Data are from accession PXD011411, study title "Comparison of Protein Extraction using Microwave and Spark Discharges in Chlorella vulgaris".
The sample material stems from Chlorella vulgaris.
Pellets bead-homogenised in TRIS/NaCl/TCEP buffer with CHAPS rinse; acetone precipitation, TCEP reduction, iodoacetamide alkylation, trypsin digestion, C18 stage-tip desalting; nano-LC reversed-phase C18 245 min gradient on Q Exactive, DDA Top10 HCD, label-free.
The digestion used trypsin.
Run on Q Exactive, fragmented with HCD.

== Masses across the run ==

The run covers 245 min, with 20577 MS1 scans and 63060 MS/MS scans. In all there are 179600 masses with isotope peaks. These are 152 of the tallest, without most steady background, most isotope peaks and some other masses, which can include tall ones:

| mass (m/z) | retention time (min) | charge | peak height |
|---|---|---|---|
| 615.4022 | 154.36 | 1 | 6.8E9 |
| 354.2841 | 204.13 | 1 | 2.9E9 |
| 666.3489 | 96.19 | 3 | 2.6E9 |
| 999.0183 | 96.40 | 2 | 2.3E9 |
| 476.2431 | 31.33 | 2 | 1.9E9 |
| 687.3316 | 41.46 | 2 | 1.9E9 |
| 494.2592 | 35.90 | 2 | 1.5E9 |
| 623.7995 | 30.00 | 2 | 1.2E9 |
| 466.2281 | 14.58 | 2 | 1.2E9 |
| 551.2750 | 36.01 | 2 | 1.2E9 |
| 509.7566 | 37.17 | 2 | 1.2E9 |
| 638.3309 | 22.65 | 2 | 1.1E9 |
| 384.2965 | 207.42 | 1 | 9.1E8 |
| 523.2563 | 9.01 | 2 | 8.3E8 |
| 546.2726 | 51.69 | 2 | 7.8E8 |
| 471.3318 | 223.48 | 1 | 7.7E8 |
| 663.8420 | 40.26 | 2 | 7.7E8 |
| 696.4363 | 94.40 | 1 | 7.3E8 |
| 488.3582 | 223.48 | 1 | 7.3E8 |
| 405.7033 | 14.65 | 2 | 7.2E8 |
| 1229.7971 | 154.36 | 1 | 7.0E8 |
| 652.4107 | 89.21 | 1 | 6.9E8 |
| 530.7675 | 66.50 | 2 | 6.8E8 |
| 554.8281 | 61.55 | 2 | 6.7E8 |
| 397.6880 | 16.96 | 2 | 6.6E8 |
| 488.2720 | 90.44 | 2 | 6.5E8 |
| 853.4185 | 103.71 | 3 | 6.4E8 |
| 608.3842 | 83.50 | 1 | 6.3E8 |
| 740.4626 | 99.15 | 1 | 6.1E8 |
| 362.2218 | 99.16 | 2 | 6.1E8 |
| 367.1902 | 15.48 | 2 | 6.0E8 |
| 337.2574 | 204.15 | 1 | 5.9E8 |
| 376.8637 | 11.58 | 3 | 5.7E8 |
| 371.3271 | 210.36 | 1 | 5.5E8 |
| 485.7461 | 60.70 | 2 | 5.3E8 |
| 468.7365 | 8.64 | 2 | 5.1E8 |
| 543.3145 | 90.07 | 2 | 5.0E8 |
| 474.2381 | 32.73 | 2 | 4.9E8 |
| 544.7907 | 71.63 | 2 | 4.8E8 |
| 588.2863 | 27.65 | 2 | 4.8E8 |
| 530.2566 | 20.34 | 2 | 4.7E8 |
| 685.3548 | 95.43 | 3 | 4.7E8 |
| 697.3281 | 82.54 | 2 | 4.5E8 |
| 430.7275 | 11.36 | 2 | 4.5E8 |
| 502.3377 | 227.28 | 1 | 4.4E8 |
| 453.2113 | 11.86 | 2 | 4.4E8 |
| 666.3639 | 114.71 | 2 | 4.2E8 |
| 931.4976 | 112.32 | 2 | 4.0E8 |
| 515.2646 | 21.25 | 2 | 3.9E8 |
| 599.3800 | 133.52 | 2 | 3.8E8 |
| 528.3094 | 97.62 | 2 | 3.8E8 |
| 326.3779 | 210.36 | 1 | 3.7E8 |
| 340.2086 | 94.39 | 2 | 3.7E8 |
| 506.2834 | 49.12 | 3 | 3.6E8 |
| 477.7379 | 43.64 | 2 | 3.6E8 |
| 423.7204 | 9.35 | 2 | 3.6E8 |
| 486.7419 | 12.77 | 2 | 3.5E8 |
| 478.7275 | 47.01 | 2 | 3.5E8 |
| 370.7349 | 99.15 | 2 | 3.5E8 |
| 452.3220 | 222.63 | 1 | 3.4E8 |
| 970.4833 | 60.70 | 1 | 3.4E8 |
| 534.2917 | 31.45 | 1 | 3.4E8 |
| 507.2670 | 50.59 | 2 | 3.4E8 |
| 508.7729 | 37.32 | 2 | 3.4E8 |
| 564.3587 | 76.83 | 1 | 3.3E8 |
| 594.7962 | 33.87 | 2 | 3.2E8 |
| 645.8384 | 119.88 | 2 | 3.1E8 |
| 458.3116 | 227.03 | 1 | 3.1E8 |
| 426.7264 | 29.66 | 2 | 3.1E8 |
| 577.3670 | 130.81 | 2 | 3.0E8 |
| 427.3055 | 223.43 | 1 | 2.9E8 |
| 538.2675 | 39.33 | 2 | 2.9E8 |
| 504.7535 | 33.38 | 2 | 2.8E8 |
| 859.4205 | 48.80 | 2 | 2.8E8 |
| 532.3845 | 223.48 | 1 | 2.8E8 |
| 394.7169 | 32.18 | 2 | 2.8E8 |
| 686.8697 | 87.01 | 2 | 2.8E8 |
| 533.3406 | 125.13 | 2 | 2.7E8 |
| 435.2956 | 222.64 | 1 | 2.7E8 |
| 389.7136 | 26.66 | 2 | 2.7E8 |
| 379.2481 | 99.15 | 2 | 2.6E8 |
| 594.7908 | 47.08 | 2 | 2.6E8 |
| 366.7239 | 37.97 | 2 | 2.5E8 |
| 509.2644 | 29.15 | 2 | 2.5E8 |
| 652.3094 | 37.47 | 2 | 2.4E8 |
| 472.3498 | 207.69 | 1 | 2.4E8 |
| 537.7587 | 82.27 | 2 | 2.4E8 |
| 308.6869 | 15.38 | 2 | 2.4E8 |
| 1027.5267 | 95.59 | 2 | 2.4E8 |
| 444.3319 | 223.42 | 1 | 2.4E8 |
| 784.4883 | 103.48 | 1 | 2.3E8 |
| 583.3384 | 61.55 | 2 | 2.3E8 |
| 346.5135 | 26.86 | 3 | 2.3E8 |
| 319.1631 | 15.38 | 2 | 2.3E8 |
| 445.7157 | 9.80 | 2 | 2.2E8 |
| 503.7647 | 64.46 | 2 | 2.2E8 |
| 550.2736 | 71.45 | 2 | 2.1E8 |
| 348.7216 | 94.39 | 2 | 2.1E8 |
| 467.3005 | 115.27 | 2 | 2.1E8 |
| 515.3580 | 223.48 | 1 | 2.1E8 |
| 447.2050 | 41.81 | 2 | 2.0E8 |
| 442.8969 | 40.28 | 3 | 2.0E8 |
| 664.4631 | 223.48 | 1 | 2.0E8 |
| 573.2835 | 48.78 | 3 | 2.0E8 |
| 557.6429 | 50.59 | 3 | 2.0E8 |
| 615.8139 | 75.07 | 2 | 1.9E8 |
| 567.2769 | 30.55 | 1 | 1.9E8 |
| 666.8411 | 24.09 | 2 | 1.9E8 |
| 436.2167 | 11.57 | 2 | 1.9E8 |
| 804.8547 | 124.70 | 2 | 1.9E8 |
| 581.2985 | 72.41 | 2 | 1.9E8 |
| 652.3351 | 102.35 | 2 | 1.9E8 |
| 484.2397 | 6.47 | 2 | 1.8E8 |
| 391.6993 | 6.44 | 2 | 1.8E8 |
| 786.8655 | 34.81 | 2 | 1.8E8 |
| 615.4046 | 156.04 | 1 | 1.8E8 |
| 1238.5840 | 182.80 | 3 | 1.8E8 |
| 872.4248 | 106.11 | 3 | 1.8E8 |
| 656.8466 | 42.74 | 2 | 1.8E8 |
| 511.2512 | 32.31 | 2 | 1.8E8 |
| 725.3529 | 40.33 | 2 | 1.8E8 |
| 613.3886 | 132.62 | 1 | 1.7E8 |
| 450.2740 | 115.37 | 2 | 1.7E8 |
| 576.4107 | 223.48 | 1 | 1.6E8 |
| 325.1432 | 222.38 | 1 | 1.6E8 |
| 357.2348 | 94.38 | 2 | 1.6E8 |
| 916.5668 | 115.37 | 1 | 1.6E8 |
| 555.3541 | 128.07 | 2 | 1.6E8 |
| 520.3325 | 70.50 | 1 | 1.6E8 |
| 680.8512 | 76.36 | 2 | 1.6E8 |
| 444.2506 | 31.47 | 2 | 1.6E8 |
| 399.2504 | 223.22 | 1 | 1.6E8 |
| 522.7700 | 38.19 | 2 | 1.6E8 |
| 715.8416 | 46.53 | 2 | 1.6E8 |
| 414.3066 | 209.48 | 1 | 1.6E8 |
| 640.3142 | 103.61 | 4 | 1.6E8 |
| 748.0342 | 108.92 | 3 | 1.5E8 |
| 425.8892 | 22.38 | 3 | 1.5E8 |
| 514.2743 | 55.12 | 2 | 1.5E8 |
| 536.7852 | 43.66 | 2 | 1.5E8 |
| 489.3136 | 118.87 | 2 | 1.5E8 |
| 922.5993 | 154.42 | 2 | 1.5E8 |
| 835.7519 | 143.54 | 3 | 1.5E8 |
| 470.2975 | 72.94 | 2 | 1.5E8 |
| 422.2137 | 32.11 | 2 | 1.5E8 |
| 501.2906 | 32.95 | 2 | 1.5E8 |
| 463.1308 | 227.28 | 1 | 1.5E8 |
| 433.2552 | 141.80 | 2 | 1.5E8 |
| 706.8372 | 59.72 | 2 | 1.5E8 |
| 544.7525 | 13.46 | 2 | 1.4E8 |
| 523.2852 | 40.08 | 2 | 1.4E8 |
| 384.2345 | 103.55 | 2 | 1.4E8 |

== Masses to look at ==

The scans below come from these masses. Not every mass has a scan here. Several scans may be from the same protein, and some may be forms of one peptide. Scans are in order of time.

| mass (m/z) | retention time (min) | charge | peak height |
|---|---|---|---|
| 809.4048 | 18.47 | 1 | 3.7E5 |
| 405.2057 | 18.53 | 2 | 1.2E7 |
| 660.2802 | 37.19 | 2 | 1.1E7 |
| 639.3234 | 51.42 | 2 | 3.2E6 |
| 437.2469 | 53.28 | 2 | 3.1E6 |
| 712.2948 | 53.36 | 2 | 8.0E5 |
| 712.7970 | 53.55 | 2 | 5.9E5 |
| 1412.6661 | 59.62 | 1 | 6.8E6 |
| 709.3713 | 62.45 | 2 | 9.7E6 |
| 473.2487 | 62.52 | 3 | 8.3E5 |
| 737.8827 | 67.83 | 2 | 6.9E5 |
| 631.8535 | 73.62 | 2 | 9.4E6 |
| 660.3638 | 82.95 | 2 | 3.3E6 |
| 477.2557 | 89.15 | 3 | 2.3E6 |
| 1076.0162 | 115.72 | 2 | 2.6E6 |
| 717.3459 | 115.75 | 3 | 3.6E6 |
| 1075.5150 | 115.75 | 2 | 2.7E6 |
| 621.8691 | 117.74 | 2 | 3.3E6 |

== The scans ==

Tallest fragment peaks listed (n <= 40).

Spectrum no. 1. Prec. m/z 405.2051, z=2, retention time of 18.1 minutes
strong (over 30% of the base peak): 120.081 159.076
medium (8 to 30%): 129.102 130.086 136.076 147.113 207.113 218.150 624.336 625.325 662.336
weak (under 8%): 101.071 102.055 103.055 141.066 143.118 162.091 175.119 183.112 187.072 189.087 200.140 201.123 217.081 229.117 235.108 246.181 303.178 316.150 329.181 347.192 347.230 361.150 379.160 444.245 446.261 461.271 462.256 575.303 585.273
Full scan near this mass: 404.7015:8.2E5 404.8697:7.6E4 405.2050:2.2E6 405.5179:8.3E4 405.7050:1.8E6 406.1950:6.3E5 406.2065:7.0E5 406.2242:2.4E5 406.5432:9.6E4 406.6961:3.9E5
What each peak is: y1 = 147.113, y2 = 218.150, y3 = 347.192, y4 = 446.261, y5 = 575.303, y6 = 662.336, b2 = 235.108, y1-H2O = 129.102, y1-NH3 = 130.086, y2-H2O = 200.140, y2-NH3 = 201.123, y3-H2O = 329.181, a2 = 207.113, internal-SE-CO = 189.087, internal-SE = 217.081, internal-EV = 229.117, internal-SEV = 316.150, immonium E = 102.055, immonium F = 120.081
Proposed sequence: FSEVEAK
Conf.: 0.99
Source protein: Sedoheptulose-1,7-bisphosphatase, chloroplastic (D9Q98_005810, A0A9D4Z0Y1)

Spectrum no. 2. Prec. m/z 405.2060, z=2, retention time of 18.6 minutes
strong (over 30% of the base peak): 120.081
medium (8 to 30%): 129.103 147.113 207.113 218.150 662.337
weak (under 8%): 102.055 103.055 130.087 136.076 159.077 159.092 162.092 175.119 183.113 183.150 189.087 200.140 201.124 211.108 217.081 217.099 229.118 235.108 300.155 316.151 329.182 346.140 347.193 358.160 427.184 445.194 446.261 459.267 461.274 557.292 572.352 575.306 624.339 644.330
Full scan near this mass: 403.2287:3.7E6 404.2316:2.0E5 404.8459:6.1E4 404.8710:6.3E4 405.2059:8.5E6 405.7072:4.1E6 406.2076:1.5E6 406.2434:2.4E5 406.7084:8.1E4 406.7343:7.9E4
Same precursor as scan 1. Recurring here: that scan's b2, y1, y2, y3, y4, y5 and y6.
What each peak is: y1 = 147.113, y2 = 218.150, y3 = 347.193, y4 = 446.261, y5 = 575.306, y6 = 662.337, b2 = 235.108, y1-H2O = 129.103, y1-NH3 = 130.087, y2-H2O = 200.140, y2-NH3 = 201.124, y3-H2O = 329.182, y5-H2O = 557.292, y6-H2O = 644.330, b2-H2O = 217.099, b3-H2O = 346.140, a2 = 207.113, internal-SE-CO = 189.087, internal-EV-H2O = 211.108, internal-SE = 217.081, internal-EV = 229.118, internal-VEA = 300.155, internal-SEV = 316.151, internal-EVE = 358.160, internal-SEVE = 445.194, immonium E = 102.055, immonium F = 120.081
Proposed sequence: FSEVEAK
Conf.: 0.99
Source protein: Sedoheptulose-1,7-bisphosphatase, chloroplastic (D9Q98_005810, A0A9D4Z0Y1)

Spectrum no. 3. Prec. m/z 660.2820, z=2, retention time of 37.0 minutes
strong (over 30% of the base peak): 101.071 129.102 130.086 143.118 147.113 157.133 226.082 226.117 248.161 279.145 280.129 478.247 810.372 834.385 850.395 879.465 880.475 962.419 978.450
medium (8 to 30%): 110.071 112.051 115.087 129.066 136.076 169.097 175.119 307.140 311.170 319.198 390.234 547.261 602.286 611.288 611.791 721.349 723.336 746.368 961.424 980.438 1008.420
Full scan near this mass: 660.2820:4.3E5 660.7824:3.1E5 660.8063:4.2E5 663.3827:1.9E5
What each peak is: none made
Proposed sequence: not identified

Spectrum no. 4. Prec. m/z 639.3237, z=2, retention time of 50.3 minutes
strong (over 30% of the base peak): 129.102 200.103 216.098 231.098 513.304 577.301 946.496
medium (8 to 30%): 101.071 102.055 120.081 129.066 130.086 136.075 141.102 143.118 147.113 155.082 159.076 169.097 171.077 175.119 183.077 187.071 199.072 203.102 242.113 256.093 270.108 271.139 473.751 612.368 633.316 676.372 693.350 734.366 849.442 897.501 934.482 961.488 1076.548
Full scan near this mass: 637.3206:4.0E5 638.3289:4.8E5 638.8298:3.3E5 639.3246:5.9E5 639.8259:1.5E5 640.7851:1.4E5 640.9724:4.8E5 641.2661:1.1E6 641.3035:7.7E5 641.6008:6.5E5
What each peak is: y1 = 147.113, y5 = 577.301, y6 = 676.372, b2 = 216.098, y1-H2O = 129.102, y1-NH3 = 130.086, y5-CH4SO = 513.304, y6-CH4SO = 612.368, y9-CH4SO = 897.501, b2-NH3 = 199.072
Proposed sequence: TNTGDLVPM[Oxidation]SVK
Conf.: 0.90
Source protein: Protein groES (D9Q98_003044, A0A9D4YZE7)

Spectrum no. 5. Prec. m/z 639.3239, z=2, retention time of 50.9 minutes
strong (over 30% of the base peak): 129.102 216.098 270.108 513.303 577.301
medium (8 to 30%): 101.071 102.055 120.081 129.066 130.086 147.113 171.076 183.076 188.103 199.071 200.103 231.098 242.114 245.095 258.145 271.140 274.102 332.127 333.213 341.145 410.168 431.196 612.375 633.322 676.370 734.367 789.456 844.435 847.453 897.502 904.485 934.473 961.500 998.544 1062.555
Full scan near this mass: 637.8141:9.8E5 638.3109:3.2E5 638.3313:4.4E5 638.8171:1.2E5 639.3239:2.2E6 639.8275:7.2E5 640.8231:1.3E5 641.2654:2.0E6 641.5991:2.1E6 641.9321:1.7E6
Same precursor as scan 4. Shared peaks include that scan's b2, y1, y5 and y6.
What each peak is: y1 = 147.113, y3 = 333.213, y5 = 577.301, y6 = 676.370, y7 = 789.456, y8 = 904.485, y9 = 961.500, y10 = 1062.555, b2 = 216.098, y1-H2O = 129.102, y1-NH3 = 130.086, y5-CH4SO = 513.303, y6-CH4SO = 612.375, y9-CH4SO = 897.502, b2-NH3 = 199.071, a2 = 188.103, internal-PM[Oxidation] = 245.095, internal-TGD = 274.102, internal-PM[Oxidation]S = 332.127, internal-VPM[Oxidation]S = 431.196
Proposed sequence: TNTGDLVPM[Oxidation]SVK
Conf.: 0.99
Source protein: Protein groES (D9Q98_003044, A0A9D4YZE7)

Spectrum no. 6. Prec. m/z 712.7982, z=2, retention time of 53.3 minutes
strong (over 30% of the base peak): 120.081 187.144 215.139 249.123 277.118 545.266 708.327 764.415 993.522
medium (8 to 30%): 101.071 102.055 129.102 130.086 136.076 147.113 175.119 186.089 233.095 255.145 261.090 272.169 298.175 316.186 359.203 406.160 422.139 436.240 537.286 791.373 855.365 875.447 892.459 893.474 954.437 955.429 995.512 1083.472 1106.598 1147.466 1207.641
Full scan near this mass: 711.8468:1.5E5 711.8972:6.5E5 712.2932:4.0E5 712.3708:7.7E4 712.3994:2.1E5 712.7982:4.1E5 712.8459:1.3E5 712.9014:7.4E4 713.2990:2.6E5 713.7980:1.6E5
What each peak is: y1 = 175.119, y2 = 272.169, y3 = 359.203, y5 = 545.266, y6 = 708.327, y7 = 855.365, y9 = 1147.466, b2 = 277.118, b3 = 406.160, y2-NH3 = 255.145, y9-CH4SO = 1083.472, a2 = 249.123, immonium E = 102.055, immonium F = 120.081, immonium Y = 136.076
Proposed sequence: FEEYM[Oxidation]YGESPR via the M+1 peak
Conf.: 0.99
Source protein: Sedoheptulose-1,7-bisphosphatase, chloroplastic (D9Q98_005810, A0A9D4Z0Y1)

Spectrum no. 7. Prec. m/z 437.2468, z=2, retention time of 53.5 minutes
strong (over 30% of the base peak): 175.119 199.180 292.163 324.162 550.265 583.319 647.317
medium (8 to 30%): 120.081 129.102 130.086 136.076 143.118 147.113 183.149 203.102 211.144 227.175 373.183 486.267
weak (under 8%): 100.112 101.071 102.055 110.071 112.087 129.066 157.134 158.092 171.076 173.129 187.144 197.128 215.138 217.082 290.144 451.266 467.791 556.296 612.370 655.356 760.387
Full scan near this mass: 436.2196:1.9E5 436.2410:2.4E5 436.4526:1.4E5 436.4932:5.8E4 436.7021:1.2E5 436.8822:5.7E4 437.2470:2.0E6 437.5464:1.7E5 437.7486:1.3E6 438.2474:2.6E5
What each peak is: y1 = 175.119, y2 = 290.144, y4 = 550.265, y5 = 647.317, y5++ = 324.162, b2 = 227.175, y1-NH3 = 158.092, y3-CH4SO = 373.183, y4-CH4SO = 486.267, y5-CH4SO = 583.319, y5-CH4SO++ = 292.163, a2 = 199.180, internal-LP-CO = 183.149, internal-LP = 211.144, immonium R-NH3 = 112.087
Proposed sequence: LLPLM[Oxidation]DR
Conf.: 0.85
Source protein: Protein groES (D9Q98_003044, A0A9D4YZE7)

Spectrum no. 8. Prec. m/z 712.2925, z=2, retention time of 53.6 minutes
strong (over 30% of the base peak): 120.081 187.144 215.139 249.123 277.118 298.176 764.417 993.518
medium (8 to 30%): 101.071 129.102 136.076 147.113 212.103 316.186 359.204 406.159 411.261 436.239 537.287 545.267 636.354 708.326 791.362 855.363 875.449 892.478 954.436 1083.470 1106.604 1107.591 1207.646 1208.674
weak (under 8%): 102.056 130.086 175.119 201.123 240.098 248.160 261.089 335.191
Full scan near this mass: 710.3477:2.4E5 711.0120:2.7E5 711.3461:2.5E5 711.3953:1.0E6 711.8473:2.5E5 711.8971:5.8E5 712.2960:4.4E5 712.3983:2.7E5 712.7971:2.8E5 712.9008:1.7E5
What each peak is: y1 = 175.119, y3 = 359.204, y5 = 545.267, y6 = 708.326, y7 = 855.363, b2 = 277.118, b3 = 406.159, y7-CH4SO = 791.362, y8-CH4SO = 954.436, y9-CH4SO = 1083.470, a2 = 249.123, immonium E = 102.056, immonium F = 120.081, immonium Y = 136.076
Proposed sequence: FEEYM[Oxidation]YGESPR
Conf.: 0.99
Source protein: Sedoheptulose-1,7-bisphosphatase, chloroplastic (D9Q98_005810, A0A9D4Z0Y1)

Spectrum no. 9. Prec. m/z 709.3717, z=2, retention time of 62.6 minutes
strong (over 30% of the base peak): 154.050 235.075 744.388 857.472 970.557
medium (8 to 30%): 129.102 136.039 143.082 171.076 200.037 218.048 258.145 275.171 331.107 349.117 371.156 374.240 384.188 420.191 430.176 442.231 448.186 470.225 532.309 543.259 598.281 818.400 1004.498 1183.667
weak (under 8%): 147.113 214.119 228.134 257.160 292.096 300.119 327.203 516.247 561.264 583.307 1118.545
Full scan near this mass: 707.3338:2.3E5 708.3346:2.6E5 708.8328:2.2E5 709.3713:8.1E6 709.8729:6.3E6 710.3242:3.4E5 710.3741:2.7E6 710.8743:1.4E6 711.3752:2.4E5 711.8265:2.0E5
What each peak is: y1 = 147.113, y2 = 275.171, y3 = 374.240, y5 = 532.309, y7 = 744.388, y8 = 857.472, y9 = 970.557, y12 = 1183.667, b2 = 235.075, b3 = 292.096, b4 = 349.117, b5 = 448.186, b6 = 561.264, y1-H2O = 129.102, y2-H2O = 257.160, y2-NH3 = 258.145, b2-CH4SO = 171.076, b4-H2O = 331.107, b5-CH4SO = 384.188, b5-H2O = 430.176, b6-H2O = 543.259, a5 = 420.191, internal-GGV = 214.119, internal-VQ = 228.134, internal-PDS = 300.119, internal-GGVL = 327.203, internal-PDSA = 371.156, internal-PDSAV = 470.225, internal-PDSAVQ = 598.281
Proposed sequence: SM[Oxidation]GGVLLPDSAVQK
Conf.: 0.99
Source protein: Protein groES (D9Q98_003044, A0A9D4YZE7)

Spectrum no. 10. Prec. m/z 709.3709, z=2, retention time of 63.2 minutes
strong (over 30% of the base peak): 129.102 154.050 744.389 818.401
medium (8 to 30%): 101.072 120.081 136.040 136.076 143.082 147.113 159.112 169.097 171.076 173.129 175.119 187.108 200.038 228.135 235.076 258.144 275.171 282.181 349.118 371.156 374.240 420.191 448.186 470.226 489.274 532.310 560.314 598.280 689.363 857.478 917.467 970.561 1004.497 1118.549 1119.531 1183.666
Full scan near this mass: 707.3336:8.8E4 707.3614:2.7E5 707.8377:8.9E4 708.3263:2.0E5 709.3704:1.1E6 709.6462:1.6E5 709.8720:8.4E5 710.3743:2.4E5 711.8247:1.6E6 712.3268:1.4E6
The same precursor as scan 9. Shared peaks include scan 9's y1, y2, y3, y5, y7, y8, y9 and y12.
What each peak is: y1 = 147.113, y2 = 275.171, y3 = 374.240, y5 = 532.310, y7 = 744.389, y8 = 857.478, y9 = 970.561, y12 = 1183.666, b2 = 235.076, b4 = 349.118, b5 = 448.186, y1-H2O = 129.102, y2-NH3 = 258.144, b2-CH4SO = 171.076, a5 = 420.191, internal-PDSA = 371.156, internal-PDSAV = 470.226, internal-PDSAVQ = 598.280, immonium Q = 101.072
Proposed sequence: SM[Oxidation]GGVLLPDSAVQK
Conf.: 0.99
Source protein: Protein groES (D9Q98_003044, A0A9D4YZE7)

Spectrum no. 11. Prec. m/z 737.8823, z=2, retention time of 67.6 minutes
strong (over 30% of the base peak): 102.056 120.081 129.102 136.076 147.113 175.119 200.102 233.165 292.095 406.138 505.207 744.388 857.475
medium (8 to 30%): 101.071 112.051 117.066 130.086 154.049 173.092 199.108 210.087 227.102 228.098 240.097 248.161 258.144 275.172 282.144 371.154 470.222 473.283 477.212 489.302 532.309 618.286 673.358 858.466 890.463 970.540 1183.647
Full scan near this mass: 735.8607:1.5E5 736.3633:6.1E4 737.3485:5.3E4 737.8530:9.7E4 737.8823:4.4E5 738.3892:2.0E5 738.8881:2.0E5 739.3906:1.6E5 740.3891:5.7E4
Against scan 9, the neutral mass is about 57.02 Da heavier. Recurring here: scan 9's y1, y2, y5, y7 and y8. Moved by the same mass: scan 9's b2 to 292.095, b4 to 406.138, b5 to 505.207, b6 to 618.286.
What each peak is: y1 = 147.113, y2 = 275.172, y5 = 532.309, y7 = 744.388, y8 = 857.475, b2 = 292.095, b4 = 406.138, b5 = 505.207, b6 = 618.286, y1-H2O = 129.102, y1-NH3 = 130.086, y2-NH3 = 258.144, b2-CH4SO = 228.098, a1 = 117.066, a5 = 477.212, internal-PDSA = 371.154, internal-PDSAV = 470.222, immonium Q = 101.071
Proposed sequence: [Carbamidomethyl]-SM[Oxidation]GGVLLPDSAVQK
Conf.: 0.75
Source protein: Protein groES (D9Q98_003044, A0A9D4YZE7), if the peptide is right

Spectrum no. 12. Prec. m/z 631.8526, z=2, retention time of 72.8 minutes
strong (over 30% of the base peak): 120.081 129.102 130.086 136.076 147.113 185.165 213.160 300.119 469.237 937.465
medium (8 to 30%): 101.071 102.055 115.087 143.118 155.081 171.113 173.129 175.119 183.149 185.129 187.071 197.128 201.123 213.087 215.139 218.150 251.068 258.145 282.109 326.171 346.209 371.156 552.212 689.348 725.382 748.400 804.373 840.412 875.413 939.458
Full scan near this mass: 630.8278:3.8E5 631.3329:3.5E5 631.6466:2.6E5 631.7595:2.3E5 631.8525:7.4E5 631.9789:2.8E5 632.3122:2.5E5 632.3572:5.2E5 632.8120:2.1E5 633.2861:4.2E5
What each peak is: y1 = 147.113, y7 = 725.382, y8 = 840.412, y9 = 937.465, y9++ = 469.237, b2 = 213.160, y1-H2O = 129.102, y1-NH3 = 130.086, a2 = 185.165, internal-TV-CO = 173.129, internal-TV = 201.123, internal-PD = 213.087, internal-LPD = 326.171, immonium Y = 136.076
Proposed sequence: VLLPDYGGTTVK
Conf.: 0.90
Source protein: Protein groES (D9Q98_003044, A0A9D4YZE7)

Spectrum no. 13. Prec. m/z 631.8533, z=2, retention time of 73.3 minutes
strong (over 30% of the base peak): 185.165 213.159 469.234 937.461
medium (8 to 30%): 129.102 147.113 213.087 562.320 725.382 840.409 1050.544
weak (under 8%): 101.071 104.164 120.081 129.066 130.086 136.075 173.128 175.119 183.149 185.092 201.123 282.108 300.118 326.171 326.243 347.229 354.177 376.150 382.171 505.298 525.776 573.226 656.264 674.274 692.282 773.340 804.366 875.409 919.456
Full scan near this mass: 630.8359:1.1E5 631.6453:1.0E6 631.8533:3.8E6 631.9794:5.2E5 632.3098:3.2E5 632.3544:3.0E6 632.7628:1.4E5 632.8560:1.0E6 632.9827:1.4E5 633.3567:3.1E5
The same precursor as scan 12. Recurring here: scan 12's b2, y1, y7, y8, y9 and y9++.
What each peak is: y1 = 147.113, y3 = 347.229, y5 = 505.298, y6 = 562.320, y7 = 725.382, y8 = 840.409, y9 = 937.461, y9++ = 469.234, y10 = 1050.544, y10++ = 525.776, b2 = 213.159, b3 = 326.243, y1-H2O = 129.102, y1-NH3 = 130.086, y9-H2O = 919.456, a2 = 185.165, internal-TV-CO = 173.128, internal-PD-CO = 185.092, internal-TV = 201.123, internal-PD = 213.087, internal-LPD = 326.171, internal-PDY = 376.150, immonium Y = 136.075
Proposed sequence: VLLPDYGGTTVK
Conf.: 0.99
Source protein: Protein groES (D9Q98_003044, A0A9D4YZE7)

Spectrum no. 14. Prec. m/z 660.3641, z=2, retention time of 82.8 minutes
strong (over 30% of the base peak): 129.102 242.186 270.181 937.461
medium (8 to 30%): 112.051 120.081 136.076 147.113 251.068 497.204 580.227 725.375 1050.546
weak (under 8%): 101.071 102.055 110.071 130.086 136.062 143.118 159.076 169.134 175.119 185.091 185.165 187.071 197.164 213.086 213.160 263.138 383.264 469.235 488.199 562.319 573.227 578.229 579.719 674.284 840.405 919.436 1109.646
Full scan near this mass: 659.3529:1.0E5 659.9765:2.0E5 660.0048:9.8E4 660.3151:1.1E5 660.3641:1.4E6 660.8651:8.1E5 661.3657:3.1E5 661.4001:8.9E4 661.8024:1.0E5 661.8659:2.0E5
Relative to scan 13, the neutral mass is about 57.02 Da heavier. Shared peaks include that scan's y1, y6, y7, y8, y9, y9++ and y10. Shifted by that mass: scan 13's b2 to 270.181, b3 to 383.264.
What each peak is: y1 = 147.113, y6 = 562.319, y7 = 725.375, y8 = 840.405, y9 = 937.461, y9++ = 469.235, y10 = 1050.546, b2 = 270.181, b3 = 383.264, y1-NH3 = 130.086, a1 = 129.102, a2 = 242.186, internal-GT = 159.076, internal-PD-CO = 185.091, internal-PD = 213.086, immonium Y = 136.076
Proposed sequence: [Carbamidomethyl]-VLLPDYGGTTVK
Conf.: 0.65
Source protein: Protein groES (D9Q98_003044, A0A9D4YZE7), if the peptide is right

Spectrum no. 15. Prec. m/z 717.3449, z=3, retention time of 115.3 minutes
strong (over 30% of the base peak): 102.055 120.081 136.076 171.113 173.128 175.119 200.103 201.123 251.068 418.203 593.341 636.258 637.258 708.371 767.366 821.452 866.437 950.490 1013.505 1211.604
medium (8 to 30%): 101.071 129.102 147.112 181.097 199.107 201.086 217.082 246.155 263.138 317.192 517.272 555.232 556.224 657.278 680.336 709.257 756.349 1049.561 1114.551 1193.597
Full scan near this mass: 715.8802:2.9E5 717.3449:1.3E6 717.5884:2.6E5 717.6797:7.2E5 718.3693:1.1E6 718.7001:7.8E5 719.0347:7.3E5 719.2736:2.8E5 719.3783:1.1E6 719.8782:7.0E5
What each peak is: y1 = 175.119, y2 = 246.155, y3 = 317.192, y5 = 593.341, y6 = 708.371, y7 = 821.452, y8 = 950.490, y9 = 1049.561, b2 = 200.103, b7 = 657.278, b8 = 756.349, immonium Q = 101.071, immonium E = 102.055, immonium Y = 136.076
Proposed sequence: AQADAEAVSEEVELDYLAAR
Conf.: 0.99
Source protein: Limiting CO2-inducible protein B/C beta carbonyic anhydrase domain-containing protein (D9Q98_008916, A0A9D4TGV7)

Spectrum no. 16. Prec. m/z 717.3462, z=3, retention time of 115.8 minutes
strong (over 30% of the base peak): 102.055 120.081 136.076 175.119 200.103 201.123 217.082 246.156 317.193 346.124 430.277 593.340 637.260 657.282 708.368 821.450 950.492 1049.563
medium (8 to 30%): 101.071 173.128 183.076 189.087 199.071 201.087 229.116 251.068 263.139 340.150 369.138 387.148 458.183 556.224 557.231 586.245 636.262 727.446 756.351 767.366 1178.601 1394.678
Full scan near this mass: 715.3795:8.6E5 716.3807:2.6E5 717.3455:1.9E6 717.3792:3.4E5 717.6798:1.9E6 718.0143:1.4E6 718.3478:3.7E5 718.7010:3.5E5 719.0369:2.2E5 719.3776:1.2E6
Same precursor as scan 15. Recurring here: that scan's y1, y2, y3, y5, y6, y7, y8 and y9.
What each peak is: y1 = 175.119, y2 = 246.156, y3 = 317.193, y4 = 430.277, y5 = 593.340, y6 = 708.368, y7 = 821.450, y8 = 950.492, y9 = 1049.563, y10 = 1178.601, y12 = 1394.678, b2 = 200.103, b6 = 586.245, b7 = 657.282, b8 = 756.351, b2-NH3 = 183.076, b4-NH3 = 369.138, internal-SE-CO = 189.087, internal-SE-H2O = 199.071, internal-AE = 201.087, internal-EV-CO = 201.123, internal-SE = 217.082, internal-EV = 229.116, internal-SEE = 346.124, internal-ADAE = 387.148, immonium Q = 101.071, immonium E = 102.055, immonium Y = 136.076
Proposed sequence: AQADAEAVSEEVELDYLAAR
Conf.: 0.99
Source protein: Limiting CO2-inducible protein B/C beta carbonyic anhydrase domain-containing protein (D9Q98_008916, A0A9D4TGV7)

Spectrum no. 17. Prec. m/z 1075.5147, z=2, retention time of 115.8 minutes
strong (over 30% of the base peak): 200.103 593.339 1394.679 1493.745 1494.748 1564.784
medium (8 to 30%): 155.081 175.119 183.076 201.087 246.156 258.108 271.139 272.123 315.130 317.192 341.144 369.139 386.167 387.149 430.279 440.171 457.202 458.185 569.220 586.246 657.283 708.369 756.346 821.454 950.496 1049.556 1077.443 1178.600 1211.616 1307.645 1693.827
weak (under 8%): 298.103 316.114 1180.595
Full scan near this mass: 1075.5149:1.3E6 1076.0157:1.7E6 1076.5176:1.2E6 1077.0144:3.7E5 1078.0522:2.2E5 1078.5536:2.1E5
The same neutral mass as scan 16, at another charge and at about the same time. Recurring here: scan 16's y4, y5, y6, y7, y8, y9, y10 and y12.
What each peak is: y1 = 175.119, y2 = 246.156, y3 = 317.192, y4 = 430.279, y5 = 593.339, y6 = 708.369, y7 = 821.454, y8 = 950.496, y9 = 1049.556, y10 = 1178.600, y11 = 1307.645, y12 = 1394.679, y13 = 1493.745, y14 = 1564.784, y15 = 1693.827, b2 = 200.103, b3 = 271.139, b4 = 386.167, b5 = 457.202, b6 = 586.246, b7 = 657.283, b8 = 756.346, b2-NH3 = 183.076, b4-NH3 = 369.139, b6-NH3 = 569.220, internal-AE = 201.087, internal-ADA = 258.108, internal-AEA = 272.123, internal-DAE-H2O = 298.103, internal-QAD = 315.130, internal-DAE = 316.114, internal-ADAE = 387.149, y13 isotope = 1494.748
Proposed sequence: AQADAEAVSEEVELDYLAAR
Conf.: 0.99
Source protein: Limiting CO2-inducible protein B/C beta carbonyic anhydrase domain-containing protein (D9Q98_008916, A0A9D4TGV7)

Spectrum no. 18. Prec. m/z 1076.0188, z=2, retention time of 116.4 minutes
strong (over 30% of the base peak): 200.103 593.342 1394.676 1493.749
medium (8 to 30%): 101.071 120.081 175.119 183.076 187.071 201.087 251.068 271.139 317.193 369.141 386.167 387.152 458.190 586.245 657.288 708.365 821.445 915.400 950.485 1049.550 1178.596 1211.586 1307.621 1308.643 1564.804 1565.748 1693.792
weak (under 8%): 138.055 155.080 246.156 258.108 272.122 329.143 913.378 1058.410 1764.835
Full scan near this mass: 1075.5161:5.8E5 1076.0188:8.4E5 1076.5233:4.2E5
What each peak is: y1 = 175.119, y2 = 246.156, y3 = 317.193, y5 = 593.342, y6 = 708.365, y7 = 821.445, y8 = 950.485, y9 = 1049.550, y10 = 1178.596, y12 = 1394.676, y13 = 1493.749, y14 = 1564.804, y16 = 1764.835, b2 = 200.103, b3 = 271.139, b4 = 386.167, b6 = 586.245, b7 = 657.288, b2-NH3 = 183.076, b4-NH3 = 369.141, internal-AD = 187.071, internal-AE = 201.087, internal-ADA = 258.108, internal-AEA = 272.122, internal-ADAE = 387.152, immonium Q = 101.071
Proposed sequence: AQADAEAVSEEVELDYLAAR via the M+1 peak
Conf.: 0.99
Source protein: Limiting CO2-inducible protein B/C beta carbonyic anhydrase domain-containing protein (D9Q98_008916, A0A9D4TGV7)

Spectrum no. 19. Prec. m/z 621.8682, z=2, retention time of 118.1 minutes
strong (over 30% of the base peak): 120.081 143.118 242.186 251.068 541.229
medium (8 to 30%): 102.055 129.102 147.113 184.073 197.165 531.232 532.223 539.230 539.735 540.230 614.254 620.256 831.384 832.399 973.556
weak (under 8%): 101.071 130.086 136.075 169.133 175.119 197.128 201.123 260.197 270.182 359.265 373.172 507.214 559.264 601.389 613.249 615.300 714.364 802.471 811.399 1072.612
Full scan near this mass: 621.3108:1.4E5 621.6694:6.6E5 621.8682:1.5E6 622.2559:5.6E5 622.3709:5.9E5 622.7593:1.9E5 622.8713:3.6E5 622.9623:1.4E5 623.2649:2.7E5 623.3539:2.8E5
What each peak is: y1 = 147.113, y2 = 260.197, y3 = 359.265, y5 = 601.389, y9 = 973.556, b2 = 270.182, y1-H2O = 129.102, y1-NH3 = 130.086, a1 = 143.118, a2 = 242.186, internal-SGLD = 373.172, immonium E = 102.055
Proposed sequence: [Carbamidomethyl]-LVSGLDIEVLK
Conf.: 0.75
Source protein: Sedoheptulose-1,7-bisphosphatase, chloroplastic (D9Q98_005810, A0A9D4Z0Y1), if the peptide is right

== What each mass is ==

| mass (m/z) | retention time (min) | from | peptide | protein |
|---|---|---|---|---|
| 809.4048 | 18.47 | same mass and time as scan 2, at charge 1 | FSEVEAK | Sedoheptulose-1,7-bisphosphatase, chloroplastic (A0A9D4Z0Y1) |
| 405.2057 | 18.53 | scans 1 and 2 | FSEVEAK | Sedoheptulose-1,7-bisphosphatase, chloroplastic (A0A9D4Z0Y1) |
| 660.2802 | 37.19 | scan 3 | not assigned | - |
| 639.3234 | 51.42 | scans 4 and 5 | TNTGDLVPM[Oxidation]SVK | Protein groES (A0A9D4YZE7) |
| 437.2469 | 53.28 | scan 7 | LLPLM[Oxidation]DR | Protein groES (A0A9D4YZE7) |
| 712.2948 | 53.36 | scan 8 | FEEYM[Oxidation]YGESPR | Sedoheptulose-1,7-bisphosphatase, chloroplastic (A0A9D4Z0Y1) |
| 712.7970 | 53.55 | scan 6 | FEEYM[Oxidation]YGESPR via the M+1 peak | Sedoheptulose-1,7-bisphosphatase, chloroplastic (A0A9D4Z0Y1) |
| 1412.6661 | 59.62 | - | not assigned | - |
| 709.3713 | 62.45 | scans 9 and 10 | SM[Oxidation]GGVLLPDSAVQK | Protein groES (A0A9D4YZE7) |
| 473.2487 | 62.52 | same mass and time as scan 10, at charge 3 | SM[Oxidation]GGVLLPDSAVQK | Protein groES (A0A9D4YZE7) |
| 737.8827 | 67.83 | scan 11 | [Carbamidomethyl]-SM[Oxidation]GGVLLPDSAVQK (uncertain) | Protein groES (A0A9D4YZE7), if the peptide is right |
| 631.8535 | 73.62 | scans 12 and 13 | VLLPDYGGTTVK | Protein groES (A0A9D4YZE7) |
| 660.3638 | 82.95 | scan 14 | [Carbamidomethyl]-VLLPDYGGTTVK (uncertain) | Protein groES (A0A9D4YZE7), if the peptide is right |
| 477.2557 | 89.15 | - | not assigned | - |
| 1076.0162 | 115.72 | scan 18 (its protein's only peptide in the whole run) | AQADAEAVSEEVELDYLAAR via the M+1 peak | Limiting CO2-inducible protein B/C beta carbonyic anhydrase domain-containing protein (A0A9D4TGV7) (rests on one peptide) |
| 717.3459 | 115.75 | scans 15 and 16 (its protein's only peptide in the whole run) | AQADAEAVSEEVELDYLAAR | Limiting CO2-inducible protein B/C beta carbonyic anhydrase domain-containing protein (A0A9D4TGV7) (rests on one peptide) |
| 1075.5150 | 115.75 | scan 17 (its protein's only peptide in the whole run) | AQADAEAVSEEVELDYLAAR | Limiting CO2-inducible protein B/C beta carbonyic anhydrase domain-containing protein (A0A9D4TGV7) (rests on one peptide) |
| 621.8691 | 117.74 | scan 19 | [Carbamidomethyl]-LVSGLDIEVLK (uncertain) | Sedoheptulose-1,7-bisphosphatase, chloroplastic (A0A9D4Z0Y1), if the peptide is right |

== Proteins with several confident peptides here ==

- Scans 1, 2, 6 and 8: 2 peptides of Sedoheptulose-1,7-bisphosphatase, chloroplastic (D9Q98_005810, A0A9D4Z0Y1). These scans cover residues 368-385 of its 386 residues. Scan 19 may belong here too.
- Scans 4, 5, 7, 9, 10, 12 and 13: 4 peptides of Protein groES (D9Q98_003044, A0A9D4YZE7). These scans cover residues 6-12, 24-37, 52-63 and 68-79 of its 99 residues. Scans 11 and 14 may belong here too.